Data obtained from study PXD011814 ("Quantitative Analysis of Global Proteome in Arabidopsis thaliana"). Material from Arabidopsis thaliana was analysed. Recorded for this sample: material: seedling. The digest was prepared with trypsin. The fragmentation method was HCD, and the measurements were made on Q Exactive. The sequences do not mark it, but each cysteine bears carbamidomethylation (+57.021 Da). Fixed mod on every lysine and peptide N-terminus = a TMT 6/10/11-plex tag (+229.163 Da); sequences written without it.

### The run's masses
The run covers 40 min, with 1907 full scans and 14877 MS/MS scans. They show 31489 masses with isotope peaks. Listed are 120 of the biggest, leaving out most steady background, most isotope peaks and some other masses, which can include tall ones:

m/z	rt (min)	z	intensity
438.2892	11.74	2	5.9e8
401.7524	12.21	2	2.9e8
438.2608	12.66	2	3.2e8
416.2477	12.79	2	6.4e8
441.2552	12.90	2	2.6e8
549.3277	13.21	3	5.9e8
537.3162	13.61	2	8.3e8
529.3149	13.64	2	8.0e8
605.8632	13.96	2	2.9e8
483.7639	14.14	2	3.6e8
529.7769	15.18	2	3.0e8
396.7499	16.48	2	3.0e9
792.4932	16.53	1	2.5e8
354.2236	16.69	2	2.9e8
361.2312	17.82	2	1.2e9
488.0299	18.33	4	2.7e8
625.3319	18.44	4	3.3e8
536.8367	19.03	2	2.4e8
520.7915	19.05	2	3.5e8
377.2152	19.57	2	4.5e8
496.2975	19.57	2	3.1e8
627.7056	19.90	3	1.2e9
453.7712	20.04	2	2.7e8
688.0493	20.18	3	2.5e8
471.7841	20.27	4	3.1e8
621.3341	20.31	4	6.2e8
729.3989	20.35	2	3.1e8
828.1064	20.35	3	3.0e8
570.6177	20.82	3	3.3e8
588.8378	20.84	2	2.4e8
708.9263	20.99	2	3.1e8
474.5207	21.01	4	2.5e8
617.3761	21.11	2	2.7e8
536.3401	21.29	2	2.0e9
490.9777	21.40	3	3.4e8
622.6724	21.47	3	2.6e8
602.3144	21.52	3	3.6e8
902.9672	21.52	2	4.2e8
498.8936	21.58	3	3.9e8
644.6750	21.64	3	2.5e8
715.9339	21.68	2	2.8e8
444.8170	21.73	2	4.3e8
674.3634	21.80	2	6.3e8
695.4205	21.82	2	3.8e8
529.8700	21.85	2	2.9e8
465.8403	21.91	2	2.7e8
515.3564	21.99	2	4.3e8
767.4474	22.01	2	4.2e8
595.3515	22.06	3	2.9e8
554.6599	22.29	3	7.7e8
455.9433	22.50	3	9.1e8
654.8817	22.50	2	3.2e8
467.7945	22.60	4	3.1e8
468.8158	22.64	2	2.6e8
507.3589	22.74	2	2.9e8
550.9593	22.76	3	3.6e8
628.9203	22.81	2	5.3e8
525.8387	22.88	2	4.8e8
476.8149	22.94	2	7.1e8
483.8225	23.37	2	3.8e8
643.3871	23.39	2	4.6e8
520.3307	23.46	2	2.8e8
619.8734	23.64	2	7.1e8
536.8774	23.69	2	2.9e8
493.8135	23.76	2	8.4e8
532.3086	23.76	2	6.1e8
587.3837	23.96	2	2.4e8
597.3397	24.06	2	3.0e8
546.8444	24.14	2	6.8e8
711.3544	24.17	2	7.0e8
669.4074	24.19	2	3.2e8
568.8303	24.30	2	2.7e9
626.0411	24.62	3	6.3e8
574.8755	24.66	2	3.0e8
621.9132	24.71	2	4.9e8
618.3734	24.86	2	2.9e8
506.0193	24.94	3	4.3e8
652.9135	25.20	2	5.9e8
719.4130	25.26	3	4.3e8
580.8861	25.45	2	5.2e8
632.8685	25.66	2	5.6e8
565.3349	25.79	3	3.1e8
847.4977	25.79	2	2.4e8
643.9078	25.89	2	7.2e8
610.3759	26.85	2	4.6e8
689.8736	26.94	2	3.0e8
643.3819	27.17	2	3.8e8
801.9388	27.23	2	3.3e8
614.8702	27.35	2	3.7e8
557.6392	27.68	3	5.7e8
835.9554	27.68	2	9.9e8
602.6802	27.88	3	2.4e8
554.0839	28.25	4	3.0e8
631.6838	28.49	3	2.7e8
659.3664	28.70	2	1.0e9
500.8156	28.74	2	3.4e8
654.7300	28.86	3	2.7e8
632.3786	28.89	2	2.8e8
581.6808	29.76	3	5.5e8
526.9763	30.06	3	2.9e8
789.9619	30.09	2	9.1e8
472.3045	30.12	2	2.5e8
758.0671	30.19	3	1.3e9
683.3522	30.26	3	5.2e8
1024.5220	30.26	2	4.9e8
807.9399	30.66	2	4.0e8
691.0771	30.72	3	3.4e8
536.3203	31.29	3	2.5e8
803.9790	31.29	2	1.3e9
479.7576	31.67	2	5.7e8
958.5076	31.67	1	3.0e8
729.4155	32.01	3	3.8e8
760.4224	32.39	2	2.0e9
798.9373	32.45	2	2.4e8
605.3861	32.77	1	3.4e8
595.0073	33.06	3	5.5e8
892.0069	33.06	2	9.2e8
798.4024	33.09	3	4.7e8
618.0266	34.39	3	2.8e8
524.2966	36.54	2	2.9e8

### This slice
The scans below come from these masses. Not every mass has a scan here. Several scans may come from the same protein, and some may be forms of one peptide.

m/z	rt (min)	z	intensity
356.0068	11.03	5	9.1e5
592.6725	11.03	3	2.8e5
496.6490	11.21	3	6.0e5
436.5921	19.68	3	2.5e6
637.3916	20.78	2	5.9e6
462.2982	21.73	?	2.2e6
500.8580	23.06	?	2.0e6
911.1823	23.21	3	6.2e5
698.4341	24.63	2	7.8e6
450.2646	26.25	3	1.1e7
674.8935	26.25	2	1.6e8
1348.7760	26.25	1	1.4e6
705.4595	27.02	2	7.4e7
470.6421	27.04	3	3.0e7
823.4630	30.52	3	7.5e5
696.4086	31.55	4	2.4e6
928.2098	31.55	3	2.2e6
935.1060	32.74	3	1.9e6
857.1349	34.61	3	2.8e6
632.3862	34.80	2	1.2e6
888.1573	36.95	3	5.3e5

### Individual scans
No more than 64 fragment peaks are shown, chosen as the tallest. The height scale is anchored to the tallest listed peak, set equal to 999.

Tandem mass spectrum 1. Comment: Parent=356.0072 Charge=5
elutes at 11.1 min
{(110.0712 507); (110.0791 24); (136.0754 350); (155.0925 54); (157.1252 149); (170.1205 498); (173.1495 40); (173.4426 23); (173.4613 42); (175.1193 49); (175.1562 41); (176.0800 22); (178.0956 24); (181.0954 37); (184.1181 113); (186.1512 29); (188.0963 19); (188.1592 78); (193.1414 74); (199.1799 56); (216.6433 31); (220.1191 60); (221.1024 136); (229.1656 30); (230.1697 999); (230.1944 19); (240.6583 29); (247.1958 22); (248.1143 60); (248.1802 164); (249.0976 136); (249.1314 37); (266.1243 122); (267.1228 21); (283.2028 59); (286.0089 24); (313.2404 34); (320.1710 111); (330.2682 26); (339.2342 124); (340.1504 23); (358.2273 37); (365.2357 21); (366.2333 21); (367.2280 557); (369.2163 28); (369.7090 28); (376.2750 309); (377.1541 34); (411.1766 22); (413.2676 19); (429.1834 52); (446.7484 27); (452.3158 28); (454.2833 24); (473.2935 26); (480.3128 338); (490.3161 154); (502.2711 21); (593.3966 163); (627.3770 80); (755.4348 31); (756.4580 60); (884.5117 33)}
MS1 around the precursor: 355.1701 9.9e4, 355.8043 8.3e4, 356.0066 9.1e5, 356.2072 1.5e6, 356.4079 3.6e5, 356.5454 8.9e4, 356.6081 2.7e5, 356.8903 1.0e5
Top candidate: HLIYQHQHNK (0.99)
Ions assigned: 110.07 is imm H, 136.08 is imm Y, 184.12 is b1^2+, 230.17 is intact tag, 240.66 is b2^2+, 266.12 is QH internal, 339.23 is a1, 367.23 is b1, 369.71 is y4-NH3^2+, 376.28 is y1, 446.75 is y5^2+, 452.32 is a2, 473.29 is y2-NH3, 480.31 is b2, 490.32 is y2, 502.27 is y6-NH3^2+, 593.40 is b3, 627.38 is y3, 755.43 is y4, 756.46 is b4, 884.51 is b5

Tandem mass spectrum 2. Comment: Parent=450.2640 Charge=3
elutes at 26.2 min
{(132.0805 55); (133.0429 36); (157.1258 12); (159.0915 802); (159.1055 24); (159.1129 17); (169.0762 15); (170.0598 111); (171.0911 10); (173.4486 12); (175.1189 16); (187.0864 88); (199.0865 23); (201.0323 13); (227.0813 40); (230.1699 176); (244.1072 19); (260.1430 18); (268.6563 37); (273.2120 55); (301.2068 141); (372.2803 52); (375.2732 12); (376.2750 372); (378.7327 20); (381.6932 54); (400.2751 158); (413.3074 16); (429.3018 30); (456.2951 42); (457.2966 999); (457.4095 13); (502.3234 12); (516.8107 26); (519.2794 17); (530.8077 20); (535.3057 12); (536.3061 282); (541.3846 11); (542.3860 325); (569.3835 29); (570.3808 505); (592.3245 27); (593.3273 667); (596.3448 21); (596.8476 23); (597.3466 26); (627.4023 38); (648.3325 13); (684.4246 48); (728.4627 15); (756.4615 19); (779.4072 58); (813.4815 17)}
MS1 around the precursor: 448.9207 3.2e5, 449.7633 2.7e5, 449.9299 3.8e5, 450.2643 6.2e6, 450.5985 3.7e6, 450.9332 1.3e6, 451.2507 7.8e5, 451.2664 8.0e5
Top candidate: AVGIWGCK (0.99)
Ions assigned: 133.04 is imm C(cam), 159.09 is imm W, 230.17 is intact tag, 244.11 is WG internal, 260.14 is y2-NH3^2+, 268.66 is y2^2+, 273.21 is a1, 301.21 is b1, 372.28 is a2, 376.28 is y1, 381.69 is y4-NH3^2+, 400.28 is b2, 429.30 is a3, 457.30 is b3, 519.28 is y2-NH3, 536.31 is y2, 542.39 is a4, 570.38 is b4, 593.33 is y3, 728.46 is a5, 756.46 is b5, 779.41 is y4, 813.48 is b6

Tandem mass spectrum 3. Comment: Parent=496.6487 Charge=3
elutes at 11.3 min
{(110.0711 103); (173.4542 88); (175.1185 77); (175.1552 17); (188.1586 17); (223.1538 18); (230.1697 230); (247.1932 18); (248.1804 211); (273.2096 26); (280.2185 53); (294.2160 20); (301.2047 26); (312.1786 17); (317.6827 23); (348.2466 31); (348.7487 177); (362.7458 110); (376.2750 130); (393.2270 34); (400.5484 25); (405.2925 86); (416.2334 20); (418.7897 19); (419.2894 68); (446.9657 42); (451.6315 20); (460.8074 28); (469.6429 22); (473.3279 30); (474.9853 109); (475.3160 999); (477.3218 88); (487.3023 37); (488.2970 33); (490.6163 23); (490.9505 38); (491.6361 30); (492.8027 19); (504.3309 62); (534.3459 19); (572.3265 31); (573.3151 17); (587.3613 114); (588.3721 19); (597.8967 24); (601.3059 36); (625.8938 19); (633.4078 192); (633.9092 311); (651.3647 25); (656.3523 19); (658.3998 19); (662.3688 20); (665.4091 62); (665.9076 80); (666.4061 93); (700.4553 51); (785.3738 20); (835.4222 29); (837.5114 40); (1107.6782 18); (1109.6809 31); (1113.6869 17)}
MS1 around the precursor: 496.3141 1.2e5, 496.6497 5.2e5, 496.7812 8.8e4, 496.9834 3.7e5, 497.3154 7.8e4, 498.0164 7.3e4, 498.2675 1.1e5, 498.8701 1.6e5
Top candidate: unassigned

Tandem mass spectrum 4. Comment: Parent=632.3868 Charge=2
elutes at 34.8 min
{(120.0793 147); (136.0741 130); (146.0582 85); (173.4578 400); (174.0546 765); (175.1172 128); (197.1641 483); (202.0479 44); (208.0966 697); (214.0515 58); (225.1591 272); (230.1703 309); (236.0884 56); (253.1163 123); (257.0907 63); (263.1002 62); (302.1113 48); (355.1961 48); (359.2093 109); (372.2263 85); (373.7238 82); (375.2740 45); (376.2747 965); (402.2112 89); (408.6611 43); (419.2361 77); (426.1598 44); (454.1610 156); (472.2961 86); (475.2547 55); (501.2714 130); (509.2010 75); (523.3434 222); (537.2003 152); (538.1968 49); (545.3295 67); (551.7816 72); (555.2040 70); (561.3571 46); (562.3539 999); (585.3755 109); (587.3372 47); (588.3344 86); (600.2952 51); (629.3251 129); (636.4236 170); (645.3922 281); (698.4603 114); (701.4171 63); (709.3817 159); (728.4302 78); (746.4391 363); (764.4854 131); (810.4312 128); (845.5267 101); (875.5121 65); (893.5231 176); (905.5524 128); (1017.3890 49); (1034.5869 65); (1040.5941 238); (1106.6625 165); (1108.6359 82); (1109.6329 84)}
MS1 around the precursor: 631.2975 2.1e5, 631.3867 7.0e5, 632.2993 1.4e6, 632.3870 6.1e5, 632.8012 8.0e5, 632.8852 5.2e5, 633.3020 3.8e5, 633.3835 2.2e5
Top candidate: ELIIFPFR (0.90)
Ions assigned: 120.08 is imm F, 175.12 is y1, 230.17 is intact tag, 359.21 is b1, 402.21 is y3-NH3, 419.24 is y3, 472.30 is b2, 585.38 is b3, 698.46 is b4, 845.53 is b5, 905.55 is y7

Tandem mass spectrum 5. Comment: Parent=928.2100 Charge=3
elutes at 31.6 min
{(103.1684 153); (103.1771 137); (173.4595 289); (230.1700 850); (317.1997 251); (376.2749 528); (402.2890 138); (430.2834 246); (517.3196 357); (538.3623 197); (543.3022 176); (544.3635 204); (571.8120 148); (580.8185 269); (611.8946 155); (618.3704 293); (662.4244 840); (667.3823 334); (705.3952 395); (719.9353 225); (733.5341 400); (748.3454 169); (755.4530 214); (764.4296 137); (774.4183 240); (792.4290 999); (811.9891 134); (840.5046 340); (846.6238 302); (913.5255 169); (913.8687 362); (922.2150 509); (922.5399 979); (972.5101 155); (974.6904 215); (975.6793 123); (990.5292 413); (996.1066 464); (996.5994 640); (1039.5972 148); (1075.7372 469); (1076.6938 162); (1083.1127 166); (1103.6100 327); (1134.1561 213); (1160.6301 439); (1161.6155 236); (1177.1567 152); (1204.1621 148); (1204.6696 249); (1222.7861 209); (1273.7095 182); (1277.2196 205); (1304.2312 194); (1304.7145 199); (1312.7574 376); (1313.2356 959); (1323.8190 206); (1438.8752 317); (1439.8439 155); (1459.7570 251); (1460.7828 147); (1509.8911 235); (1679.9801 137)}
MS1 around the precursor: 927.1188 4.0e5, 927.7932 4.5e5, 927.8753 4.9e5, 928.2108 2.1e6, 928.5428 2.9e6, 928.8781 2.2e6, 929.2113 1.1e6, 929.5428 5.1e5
Top candidate: SLSTSSPTLGLADTFTQLKK (0.99)
Ions assigned: 230.17 is intact tag, 317.20 is b1, 376.27 is y1, 402.29 is a2, 430.28 is b2, 517.32 is b3, 538.36 is y5^2+, 611.89 is y6^2+, 618.37 is b4, 662.42 is y7^2+, 705.40 is b5, 719.94 is y8^2+, 733.53 is y2, 755.45 is y9^2+, 764.43 is a6, 774.42 is b6-H2O, 792.43 is b6, 811.99 is y10^2+, 840.50 is y11^2+, 846.62 is y3, 922.22 is precursor-H2O^3+, 922.54 is precursor-NH3^3+, 972.51 is b8-H2O, 974.69 is y4, 990.53 is b8, 996.11 is y14^2+, 996.60 is y14^2+ M+1, 1039.60 is y15^2+, 1075.74 is y5, 1083.11 is y16^2+, 1103.61 is b9, 1160.63 is b10, 1177.16 is y18^2+, 1204.16 is b19^2+, 1204.67 is b19^2+ M+1, 1222.79 is y6, 1273.71 is b11, 1323.82 is y7, 1438.88 is y8, 1459.76 is b13, 1509.89 is y9, 1679.98 is y11

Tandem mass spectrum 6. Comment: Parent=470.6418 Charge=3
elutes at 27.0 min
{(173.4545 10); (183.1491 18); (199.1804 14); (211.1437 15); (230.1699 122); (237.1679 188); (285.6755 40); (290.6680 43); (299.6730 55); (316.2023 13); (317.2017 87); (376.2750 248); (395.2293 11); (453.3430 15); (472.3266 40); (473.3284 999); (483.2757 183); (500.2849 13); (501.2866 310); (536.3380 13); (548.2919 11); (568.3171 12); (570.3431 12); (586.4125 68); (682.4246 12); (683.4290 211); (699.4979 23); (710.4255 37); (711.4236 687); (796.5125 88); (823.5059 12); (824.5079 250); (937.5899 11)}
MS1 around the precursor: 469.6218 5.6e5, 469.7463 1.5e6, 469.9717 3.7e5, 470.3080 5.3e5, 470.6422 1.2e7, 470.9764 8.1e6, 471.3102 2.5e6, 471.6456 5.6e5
Top candidate: SPSPLLLPK (0.99)
Ions assigned: 183.15 is PL-CO internal, 211.14 is PL internal, 230.17 is intact tag, 237.17 is y2^2+, 317.20 is b1, 376.28 is y1, 395.23 is PSPL internal, 473.33 is y2, 483.28 is b3-H2O, 501.29 is b3, 586.41 is y3, 683.43 is a5, 699.50 is y4, 711.42 is b5, 796.51 is a6, 824.51 is b6, 937.59 is b7

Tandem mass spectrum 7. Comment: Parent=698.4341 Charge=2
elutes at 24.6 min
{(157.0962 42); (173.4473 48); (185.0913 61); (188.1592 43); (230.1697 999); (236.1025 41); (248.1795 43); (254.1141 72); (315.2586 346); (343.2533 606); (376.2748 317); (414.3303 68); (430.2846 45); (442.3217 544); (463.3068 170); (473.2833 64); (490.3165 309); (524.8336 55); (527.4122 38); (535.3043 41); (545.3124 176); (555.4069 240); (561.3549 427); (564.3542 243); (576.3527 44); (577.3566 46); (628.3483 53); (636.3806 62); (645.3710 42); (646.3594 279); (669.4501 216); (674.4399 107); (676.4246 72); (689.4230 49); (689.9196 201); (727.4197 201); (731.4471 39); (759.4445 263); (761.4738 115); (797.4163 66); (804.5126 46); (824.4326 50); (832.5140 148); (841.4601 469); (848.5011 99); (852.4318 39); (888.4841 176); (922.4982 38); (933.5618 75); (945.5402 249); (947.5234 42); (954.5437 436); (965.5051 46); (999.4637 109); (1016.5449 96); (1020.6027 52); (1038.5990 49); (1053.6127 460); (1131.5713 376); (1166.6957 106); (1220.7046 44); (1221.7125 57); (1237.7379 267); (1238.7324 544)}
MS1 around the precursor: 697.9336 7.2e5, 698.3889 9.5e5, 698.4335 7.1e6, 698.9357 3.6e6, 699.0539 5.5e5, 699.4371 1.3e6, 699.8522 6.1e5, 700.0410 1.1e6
Top candidate: IVINYTSK (0.99)
Ions assigned: 230.17 is intact tag, 315.26 is a1, 343.25 is b1, 376.27 is y1, 414.33 is a2, 442.32 is b2, 463.31 is y2, 527.41 is a3, 555.41 is b3, 564.35 is y3, 669.45 is b4, 689.42 is precursor-H2O^2+, 689.92 is precursor-NH3^2+, 727.42 is y4, 804.51 is a5, 824.43 is y5-NH3, 832.51 is b5, 841.46 is y5, 933.56 is b6, 954.54 is y6, 1053.61 is y7

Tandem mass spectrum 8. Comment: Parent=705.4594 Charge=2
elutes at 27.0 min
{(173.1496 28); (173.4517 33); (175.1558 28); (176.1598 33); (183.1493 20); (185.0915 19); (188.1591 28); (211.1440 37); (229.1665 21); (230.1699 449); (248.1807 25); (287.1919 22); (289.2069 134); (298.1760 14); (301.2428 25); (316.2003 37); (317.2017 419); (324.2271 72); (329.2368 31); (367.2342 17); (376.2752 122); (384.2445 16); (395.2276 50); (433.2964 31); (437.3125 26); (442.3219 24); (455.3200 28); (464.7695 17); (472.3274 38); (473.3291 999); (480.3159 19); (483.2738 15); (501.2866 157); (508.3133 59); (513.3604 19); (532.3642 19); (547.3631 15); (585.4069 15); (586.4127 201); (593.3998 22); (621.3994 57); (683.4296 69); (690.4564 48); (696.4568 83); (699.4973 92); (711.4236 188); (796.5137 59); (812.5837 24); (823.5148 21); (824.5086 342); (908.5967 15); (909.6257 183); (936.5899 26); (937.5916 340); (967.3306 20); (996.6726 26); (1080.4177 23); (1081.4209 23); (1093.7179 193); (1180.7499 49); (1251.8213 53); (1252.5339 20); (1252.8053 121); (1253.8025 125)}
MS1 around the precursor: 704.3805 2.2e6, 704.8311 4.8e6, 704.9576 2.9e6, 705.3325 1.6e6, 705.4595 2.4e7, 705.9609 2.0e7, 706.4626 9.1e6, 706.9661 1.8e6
The same neutral mass as scan 6, in a different charge state and at about the same time. The peaks in common include that scan's b3, b5, b6, b7, y1, y2, y3 and y4.
Top candidate: SPSPLLLPK (0.99)
Ions assigned: 183.15 is PL-CO internal, 185.09 is PS internal, 211.14 is PL internal, 230.17 is intact tag, 289.21 is a1, 298.18 is SPL internal, 317.20 is b1, 324.23 is PLL internal, 376.28 is y1, 395.23 is PSPL internal, 437.31 is PLLL internal, 455.32 is y6^2+, 473.33 is y2, 483.27 is b3-H2O, 501.29 is b3, 508.31 is PSPLL internal, 547.36 is y8^2+, 586.41 is y3, 621.40 is PSPLLL internal, 683.43 is a5, 696.46 is precursor-H2O^2+, 699.50 is y4, 711.42 is b5, 796.51 is a6, 812.58 is y5, 824.51 is b6, 909.63 is y6, 937.59 is b7, 996.67 is y7, 1093.72 is y8

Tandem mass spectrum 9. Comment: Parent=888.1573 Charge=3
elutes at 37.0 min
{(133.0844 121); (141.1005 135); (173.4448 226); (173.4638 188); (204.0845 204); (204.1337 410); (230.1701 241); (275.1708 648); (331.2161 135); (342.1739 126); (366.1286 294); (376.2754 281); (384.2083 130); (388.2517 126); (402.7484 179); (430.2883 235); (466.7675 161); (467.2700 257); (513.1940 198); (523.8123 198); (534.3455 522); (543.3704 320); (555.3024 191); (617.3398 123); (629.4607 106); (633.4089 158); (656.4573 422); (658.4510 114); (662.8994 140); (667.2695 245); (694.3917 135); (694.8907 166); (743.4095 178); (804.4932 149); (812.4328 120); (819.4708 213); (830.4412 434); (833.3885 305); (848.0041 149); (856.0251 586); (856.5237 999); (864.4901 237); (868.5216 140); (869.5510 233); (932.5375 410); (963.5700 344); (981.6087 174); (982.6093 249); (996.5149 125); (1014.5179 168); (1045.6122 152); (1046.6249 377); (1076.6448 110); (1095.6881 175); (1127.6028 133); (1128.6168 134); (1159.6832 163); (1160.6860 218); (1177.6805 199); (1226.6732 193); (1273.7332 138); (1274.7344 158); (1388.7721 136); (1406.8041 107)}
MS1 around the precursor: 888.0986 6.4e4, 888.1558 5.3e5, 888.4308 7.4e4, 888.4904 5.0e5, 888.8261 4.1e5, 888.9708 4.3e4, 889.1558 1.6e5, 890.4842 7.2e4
Top candidate: VADDLSPSIVFIDEIDAVGTK (0.90)
Ions assigned: 230.17 is intact tag, 376.28 is y1, 534.35 is y3, 633.41 is y4, 743.41 is b5, 812.43 is b6-H2O, 819.47 is y6, 830.44 is b6, 996.51 is b8-H2O, 1014.52 is b8, 1127.60 is b9, 1226.67 is b10

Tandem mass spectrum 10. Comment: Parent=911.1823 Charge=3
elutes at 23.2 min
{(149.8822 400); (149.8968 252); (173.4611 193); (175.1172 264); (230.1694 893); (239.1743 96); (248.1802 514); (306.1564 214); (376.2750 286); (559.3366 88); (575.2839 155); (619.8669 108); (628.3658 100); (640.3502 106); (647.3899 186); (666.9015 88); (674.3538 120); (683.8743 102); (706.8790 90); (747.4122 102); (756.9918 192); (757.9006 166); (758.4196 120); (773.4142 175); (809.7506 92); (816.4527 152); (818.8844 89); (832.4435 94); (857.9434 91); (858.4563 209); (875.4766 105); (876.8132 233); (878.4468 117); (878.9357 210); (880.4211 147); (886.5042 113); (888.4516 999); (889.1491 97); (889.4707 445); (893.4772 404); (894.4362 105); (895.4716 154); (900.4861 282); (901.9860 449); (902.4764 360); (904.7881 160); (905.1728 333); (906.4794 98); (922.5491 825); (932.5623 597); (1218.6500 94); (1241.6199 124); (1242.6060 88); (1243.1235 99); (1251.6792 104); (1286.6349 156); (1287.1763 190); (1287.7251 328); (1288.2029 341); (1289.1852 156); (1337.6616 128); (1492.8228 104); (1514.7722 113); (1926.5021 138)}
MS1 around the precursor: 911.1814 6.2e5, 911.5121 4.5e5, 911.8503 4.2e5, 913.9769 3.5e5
Top candidate: SEEVVDPNLETKPSTSALK (0.90)
Ions assigned: 230.17 is intact tag, 376.28 is y1, 575.28 is b3, 674.35 is b4, 773.41 is b5, 888.45 is b6, 900.49 is b12^2+, 905.17 is precursor-H2O^3+, 922.55 is y13^2+, 932.56 is y7

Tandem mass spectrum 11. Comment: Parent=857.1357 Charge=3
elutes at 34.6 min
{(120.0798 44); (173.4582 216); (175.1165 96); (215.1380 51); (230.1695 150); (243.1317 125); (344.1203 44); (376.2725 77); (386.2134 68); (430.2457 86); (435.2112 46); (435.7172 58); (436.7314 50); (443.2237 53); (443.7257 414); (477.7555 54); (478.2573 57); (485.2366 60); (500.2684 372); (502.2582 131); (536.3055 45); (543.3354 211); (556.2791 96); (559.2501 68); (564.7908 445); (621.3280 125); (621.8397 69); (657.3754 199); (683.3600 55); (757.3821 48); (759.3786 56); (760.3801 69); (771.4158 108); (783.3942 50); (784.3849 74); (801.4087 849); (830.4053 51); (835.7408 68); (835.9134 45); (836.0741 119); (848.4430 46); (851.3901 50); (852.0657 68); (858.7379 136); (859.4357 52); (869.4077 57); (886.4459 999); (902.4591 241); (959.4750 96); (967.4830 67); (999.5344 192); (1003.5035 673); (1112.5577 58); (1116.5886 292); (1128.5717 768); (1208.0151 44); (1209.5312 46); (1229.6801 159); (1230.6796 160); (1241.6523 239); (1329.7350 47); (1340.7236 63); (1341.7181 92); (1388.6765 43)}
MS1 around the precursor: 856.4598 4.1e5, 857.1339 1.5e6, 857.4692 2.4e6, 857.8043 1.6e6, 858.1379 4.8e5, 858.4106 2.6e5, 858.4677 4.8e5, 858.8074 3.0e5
Top candidate: EALNNDIELVLLTTPTTPTER (0.99)
Ions assigned: 175.12 is y1, 215.14 is LT internal, 230.17 is intact tag, 243.13 is IE internal, 344.12 is NND internal, 430.25 is b2, 443.22 is y8-NH3^2+, 485.24 is y4-NH3, 502.26 is y4, 543.34 is b3, 657.38 is b4, 771.42 is b5, 783.39 is y7-H2O, 784.38 is y7-NH3, 801.41 is y7, 869.41 is b6-NH3, 886.45 is b6, 902.46 is y8, 999.53 is b7, 1003.50 is y9, 1116.59 is y10, 1128.57 is b8, 1229.68 is y11, 1230.68 is y11 M+1, 1241.65 is b9, 1340.72 is b10, 1341.72 is b10 M+1

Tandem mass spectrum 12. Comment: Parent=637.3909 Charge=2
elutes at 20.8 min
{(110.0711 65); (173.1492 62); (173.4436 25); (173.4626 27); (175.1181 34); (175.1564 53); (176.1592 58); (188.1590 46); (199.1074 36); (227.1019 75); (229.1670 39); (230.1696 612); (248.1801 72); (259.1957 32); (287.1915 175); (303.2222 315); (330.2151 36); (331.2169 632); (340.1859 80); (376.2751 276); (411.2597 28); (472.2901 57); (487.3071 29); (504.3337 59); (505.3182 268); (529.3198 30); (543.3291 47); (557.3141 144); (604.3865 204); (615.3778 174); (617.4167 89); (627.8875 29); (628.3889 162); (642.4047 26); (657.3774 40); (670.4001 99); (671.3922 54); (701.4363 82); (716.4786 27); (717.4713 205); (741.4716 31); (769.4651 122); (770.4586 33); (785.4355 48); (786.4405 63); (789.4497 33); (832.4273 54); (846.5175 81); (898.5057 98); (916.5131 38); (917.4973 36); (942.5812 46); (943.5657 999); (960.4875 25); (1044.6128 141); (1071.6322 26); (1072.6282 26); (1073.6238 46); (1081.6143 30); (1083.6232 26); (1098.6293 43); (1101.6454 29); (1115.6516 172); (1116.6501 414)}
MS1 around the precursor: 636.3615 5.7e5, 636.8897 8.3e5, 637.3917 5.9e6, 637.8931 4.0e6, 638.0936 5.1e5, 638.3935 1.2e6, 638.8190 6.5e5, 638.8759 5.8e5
Top candidate: TPELVEK (0.85); alternatively TPEIVEK (0.10)
These differ only by I and L, which have the same mass.
Ions assigned (top candidate): 199.11 is PE-CO internal, 227.10 is PE internal, 230.17 is intact tag, 303.22 is a1, 331.22 is b1, 340.19 is PEL internal, 376.28 is y1, 472.29 is y6^2+, 487.31 is y2-H2O, 505.32 is y2, 529.32 is a3, 557.31 is b3, 604.39 is y3, 628.39 is precursor-H2O^2+, 642.40 is a4, 670.40 is b4, 717.47 is y4, 741.47 is a5, 769.47 is b5, 846.52 is y5, 898.51 is b6, 943.57 is y6

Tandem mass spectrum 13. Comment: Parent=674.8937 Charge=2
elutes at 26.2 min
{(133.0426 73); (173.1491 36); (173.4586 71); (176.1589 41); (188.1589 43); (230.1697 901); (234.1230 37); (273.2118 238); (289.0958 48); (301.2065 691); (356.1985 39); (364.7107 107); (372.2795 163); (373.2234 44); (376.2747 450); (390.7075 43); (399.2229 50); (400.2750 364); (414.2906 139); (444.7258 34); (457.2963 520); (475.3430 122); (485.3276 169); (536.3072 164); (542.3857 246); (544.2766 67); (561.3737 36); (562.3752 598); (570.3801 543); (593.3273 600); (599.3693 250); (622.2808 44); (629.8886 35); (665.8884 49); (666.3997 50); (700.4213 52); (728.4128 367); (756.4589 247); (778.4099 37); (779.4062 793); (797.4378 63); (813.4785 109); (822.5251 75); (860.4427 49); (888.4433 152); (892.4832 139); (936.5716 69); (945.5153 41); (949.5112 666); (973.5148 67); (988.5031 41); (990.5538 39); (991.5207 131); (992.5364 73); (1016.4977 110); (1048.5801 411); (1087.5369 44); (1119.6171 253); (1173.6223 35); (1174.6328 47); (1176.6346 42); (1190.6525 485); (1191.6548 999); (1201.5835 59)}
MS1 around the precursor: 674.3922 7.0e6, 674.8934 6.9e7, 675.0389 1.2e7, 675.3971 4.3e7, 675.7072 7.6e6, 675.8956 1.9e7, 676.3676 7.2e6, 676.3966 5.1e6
Same neutral mass as scan 2, at another charge and at about the same time. Shared peaks include scan 2's b3, b4, b5, b6, y1, y2, y3 and y4.
Top candidate: AVGIWGCK (0.99)
Ions assigned: 133.04 is imm C(cam), 230.17 is intact tag, 273.21 is a1, 301.21 is b1, 372.28 is a2, 376.27 is y1, 400.28 is b2, 457.30 is b3, 536.31 is y2, 542.39 is a4, 570.38 is b4, 593.33 is y3, 665.89 is precursor-H2O^2+, 756.46 is b5, 779.41 is y4, 813.48 is b6, 892.48 is y5, 945.52 is a7, 949.51 is y6, 973.51 is b7, 1048.58 is y7

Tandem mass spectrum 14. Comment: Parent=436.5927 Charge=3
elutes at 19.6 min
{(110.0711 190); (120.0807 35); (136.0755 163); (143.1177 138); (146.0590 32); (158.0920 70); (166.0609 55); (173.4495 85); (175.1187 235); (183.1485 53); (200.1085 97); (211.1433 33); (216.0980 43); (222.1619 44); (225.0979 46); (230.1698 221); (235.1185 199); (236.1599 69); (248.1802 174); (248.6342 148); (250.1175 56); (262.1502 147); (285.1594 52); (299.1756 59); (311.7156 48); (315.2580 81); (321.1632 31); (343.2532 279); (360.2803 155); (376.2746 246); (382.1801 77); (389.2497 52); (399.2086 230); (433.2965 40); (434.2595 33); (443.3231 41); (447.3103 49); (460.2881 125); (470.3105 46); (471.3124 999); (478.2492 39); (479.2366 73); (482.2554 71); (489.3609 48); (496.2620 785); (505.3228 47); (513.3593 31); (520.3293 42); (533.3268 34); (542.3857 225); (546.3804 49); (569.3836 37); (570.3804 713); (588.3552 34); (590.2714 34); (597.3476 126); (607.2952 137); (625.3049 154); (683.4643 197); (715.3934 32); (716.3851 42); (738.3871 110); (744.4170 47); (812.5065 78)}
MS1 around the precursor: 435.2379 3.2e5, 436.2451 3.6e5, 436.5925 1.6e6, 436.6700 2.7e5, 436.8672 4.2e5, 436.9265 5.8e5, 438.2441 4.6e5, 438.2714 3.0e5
Top candidate: IQVLEPHSR (0.99)
Ions assigned: 110.07 is imm H, 158.09 is y1-NH3, 175.12 is y1, 200.11 is y3^2+, 225.10 is HS internal, 230.17 is intact tag, 235.12 is PH internal, 248.63 is y4^2+, 262.15 is y2, 315.26 is a1, 343.25 is b1, 382.18 is y3-NH3, 399.21 is y3, 471.31 is b2, 478.25 is y4-H2O, 479.24 is y4-NH3, 496.26 is y4, 542.39 is a3, 570.38 is b3, 607.30 is y5-H2O, 625.30 is y5, 683.46 is b4, 738.39 is y6, 812.51 is b5

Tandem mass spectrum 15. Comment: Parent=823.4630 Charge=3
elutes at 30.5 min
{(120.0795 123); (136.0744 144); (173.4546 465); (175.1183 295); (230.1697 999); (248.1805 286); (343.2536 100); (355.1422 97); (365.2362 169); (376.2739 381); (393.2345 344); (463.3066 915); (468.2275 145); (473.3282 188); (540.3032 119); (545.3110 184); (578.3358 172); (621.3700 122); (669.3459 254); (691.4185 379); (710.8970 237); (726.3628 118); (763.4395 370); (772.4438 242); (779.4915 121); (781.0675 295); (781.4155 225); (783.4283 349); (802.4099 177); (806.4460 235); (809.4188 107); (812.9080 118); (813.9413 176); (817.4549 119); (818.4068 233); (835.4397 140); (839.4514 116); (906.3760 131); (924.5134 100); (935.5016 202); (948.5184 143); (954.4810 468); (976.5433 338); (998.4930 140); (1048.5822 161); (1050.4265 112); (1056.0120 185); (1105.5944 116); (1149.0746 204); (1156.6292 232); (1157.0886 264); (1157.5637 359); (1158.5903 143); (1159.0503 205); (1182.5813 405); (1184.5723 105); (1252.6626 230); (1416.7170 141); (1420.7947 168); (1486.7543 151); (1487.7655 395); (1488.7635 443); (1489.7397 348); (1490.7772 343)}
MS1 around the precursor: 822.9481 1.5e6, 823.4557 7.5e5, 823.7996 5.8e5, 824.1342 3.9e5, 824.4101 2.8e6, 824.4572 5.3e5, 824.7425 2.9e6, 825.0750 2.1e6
Top candidate: LSDINYIPTKEDVLYAR (0.75)
Ions assigned: 136.07 is imm Y, 175.12 is y1, 230.17 is intact tag, 343.25 is b1, 545.31 is b3, 621.37 is y5, 710.90 is y10^2+, 772.44 is b5, 817.45 is precursor-H2O^3+, 924.51 is b12^2+, 935.50 is b6, 1048.58 is b7, 1420.79 is y10

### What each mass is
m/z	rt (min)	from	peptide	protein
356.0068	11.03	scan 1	HLIYQHQHNK	PBF1
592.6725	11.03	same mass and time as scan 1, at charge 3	HLIYQHQHNK	PBF1
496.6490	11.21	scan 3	unknown	-
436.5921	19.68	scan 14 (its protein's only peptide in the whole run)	IQVLEPHSR	NERD1 (rests on one peptide)
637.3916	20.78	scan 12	TPELVEK	At3g03980 (or a close relative)
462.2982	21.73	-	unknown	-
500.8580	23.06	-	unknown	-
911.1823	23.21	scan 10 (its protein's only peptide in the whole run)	SEEVVDPNLETKPSTSALK	At5g18500 (rests on one peptide)
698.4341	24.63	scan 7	IVINYTSK	At3g03980
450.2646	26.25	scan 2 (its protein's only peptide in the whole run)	AVGIWGCK	RPL37AC (rests on one peptide)
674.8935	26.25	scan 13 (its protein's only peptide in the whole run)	AVGIWGCK	RPL37AC (rests on one peptide)
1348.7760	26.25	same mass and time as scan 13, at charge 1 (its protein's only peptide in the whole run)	AVGIWGCK	RPL37AC (rests on one peptide)
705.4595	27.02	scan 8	SPSPLLLPK	PBF1
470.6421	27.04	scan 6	SPSPLLLPK	PBF1
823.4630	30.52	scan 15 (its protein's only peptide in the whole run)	LSDINYIPTKEDVLYAR (uncertain)	GPA1, if the peptide is right (rests on one peptide)
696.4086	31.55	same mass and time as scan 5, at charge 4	SLSTSSPTLGLADTFTQLKK	TSA1
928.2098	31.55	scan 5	SLSTSSPTLGLADTFTQLKK	TSA1
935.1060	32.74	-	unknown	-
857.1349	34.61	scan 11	EALNNDIELVLLTTPTTPTER	TSA1
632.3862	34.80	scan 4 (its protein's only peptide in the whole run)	ELIIFPFR	CDC48B (rests on one peptide)
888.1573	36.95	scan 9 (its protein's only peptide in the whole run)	VADDLSPSIVFIDEIDAVGTK	RPT2A (or a close relative) (rests on one peptide)

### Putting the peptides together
- Scans 1, 6 and 8: 2 peptides of Proteasome subunit beta type-1 (PBF1, P42742). These scans cover residues 78-87 and 161-169 of its 223 residues.
- Scans 5 and 11: 2 peptides of Tryptophan synthase alpha chain, chloroplastic (TSA1, Q42529). These scans cover residues 41-60 and 188-208 of its 312 residues.
- Scans 7 and 12: 2 peptides of NADPH-dependent aldehyde reductase-like protein, chloroplastic (At3g03980, Q9SQR4). These scans cover residues 43-50 and 221-227 of its 270 residues. 1 of the peptides could also come from a close relative.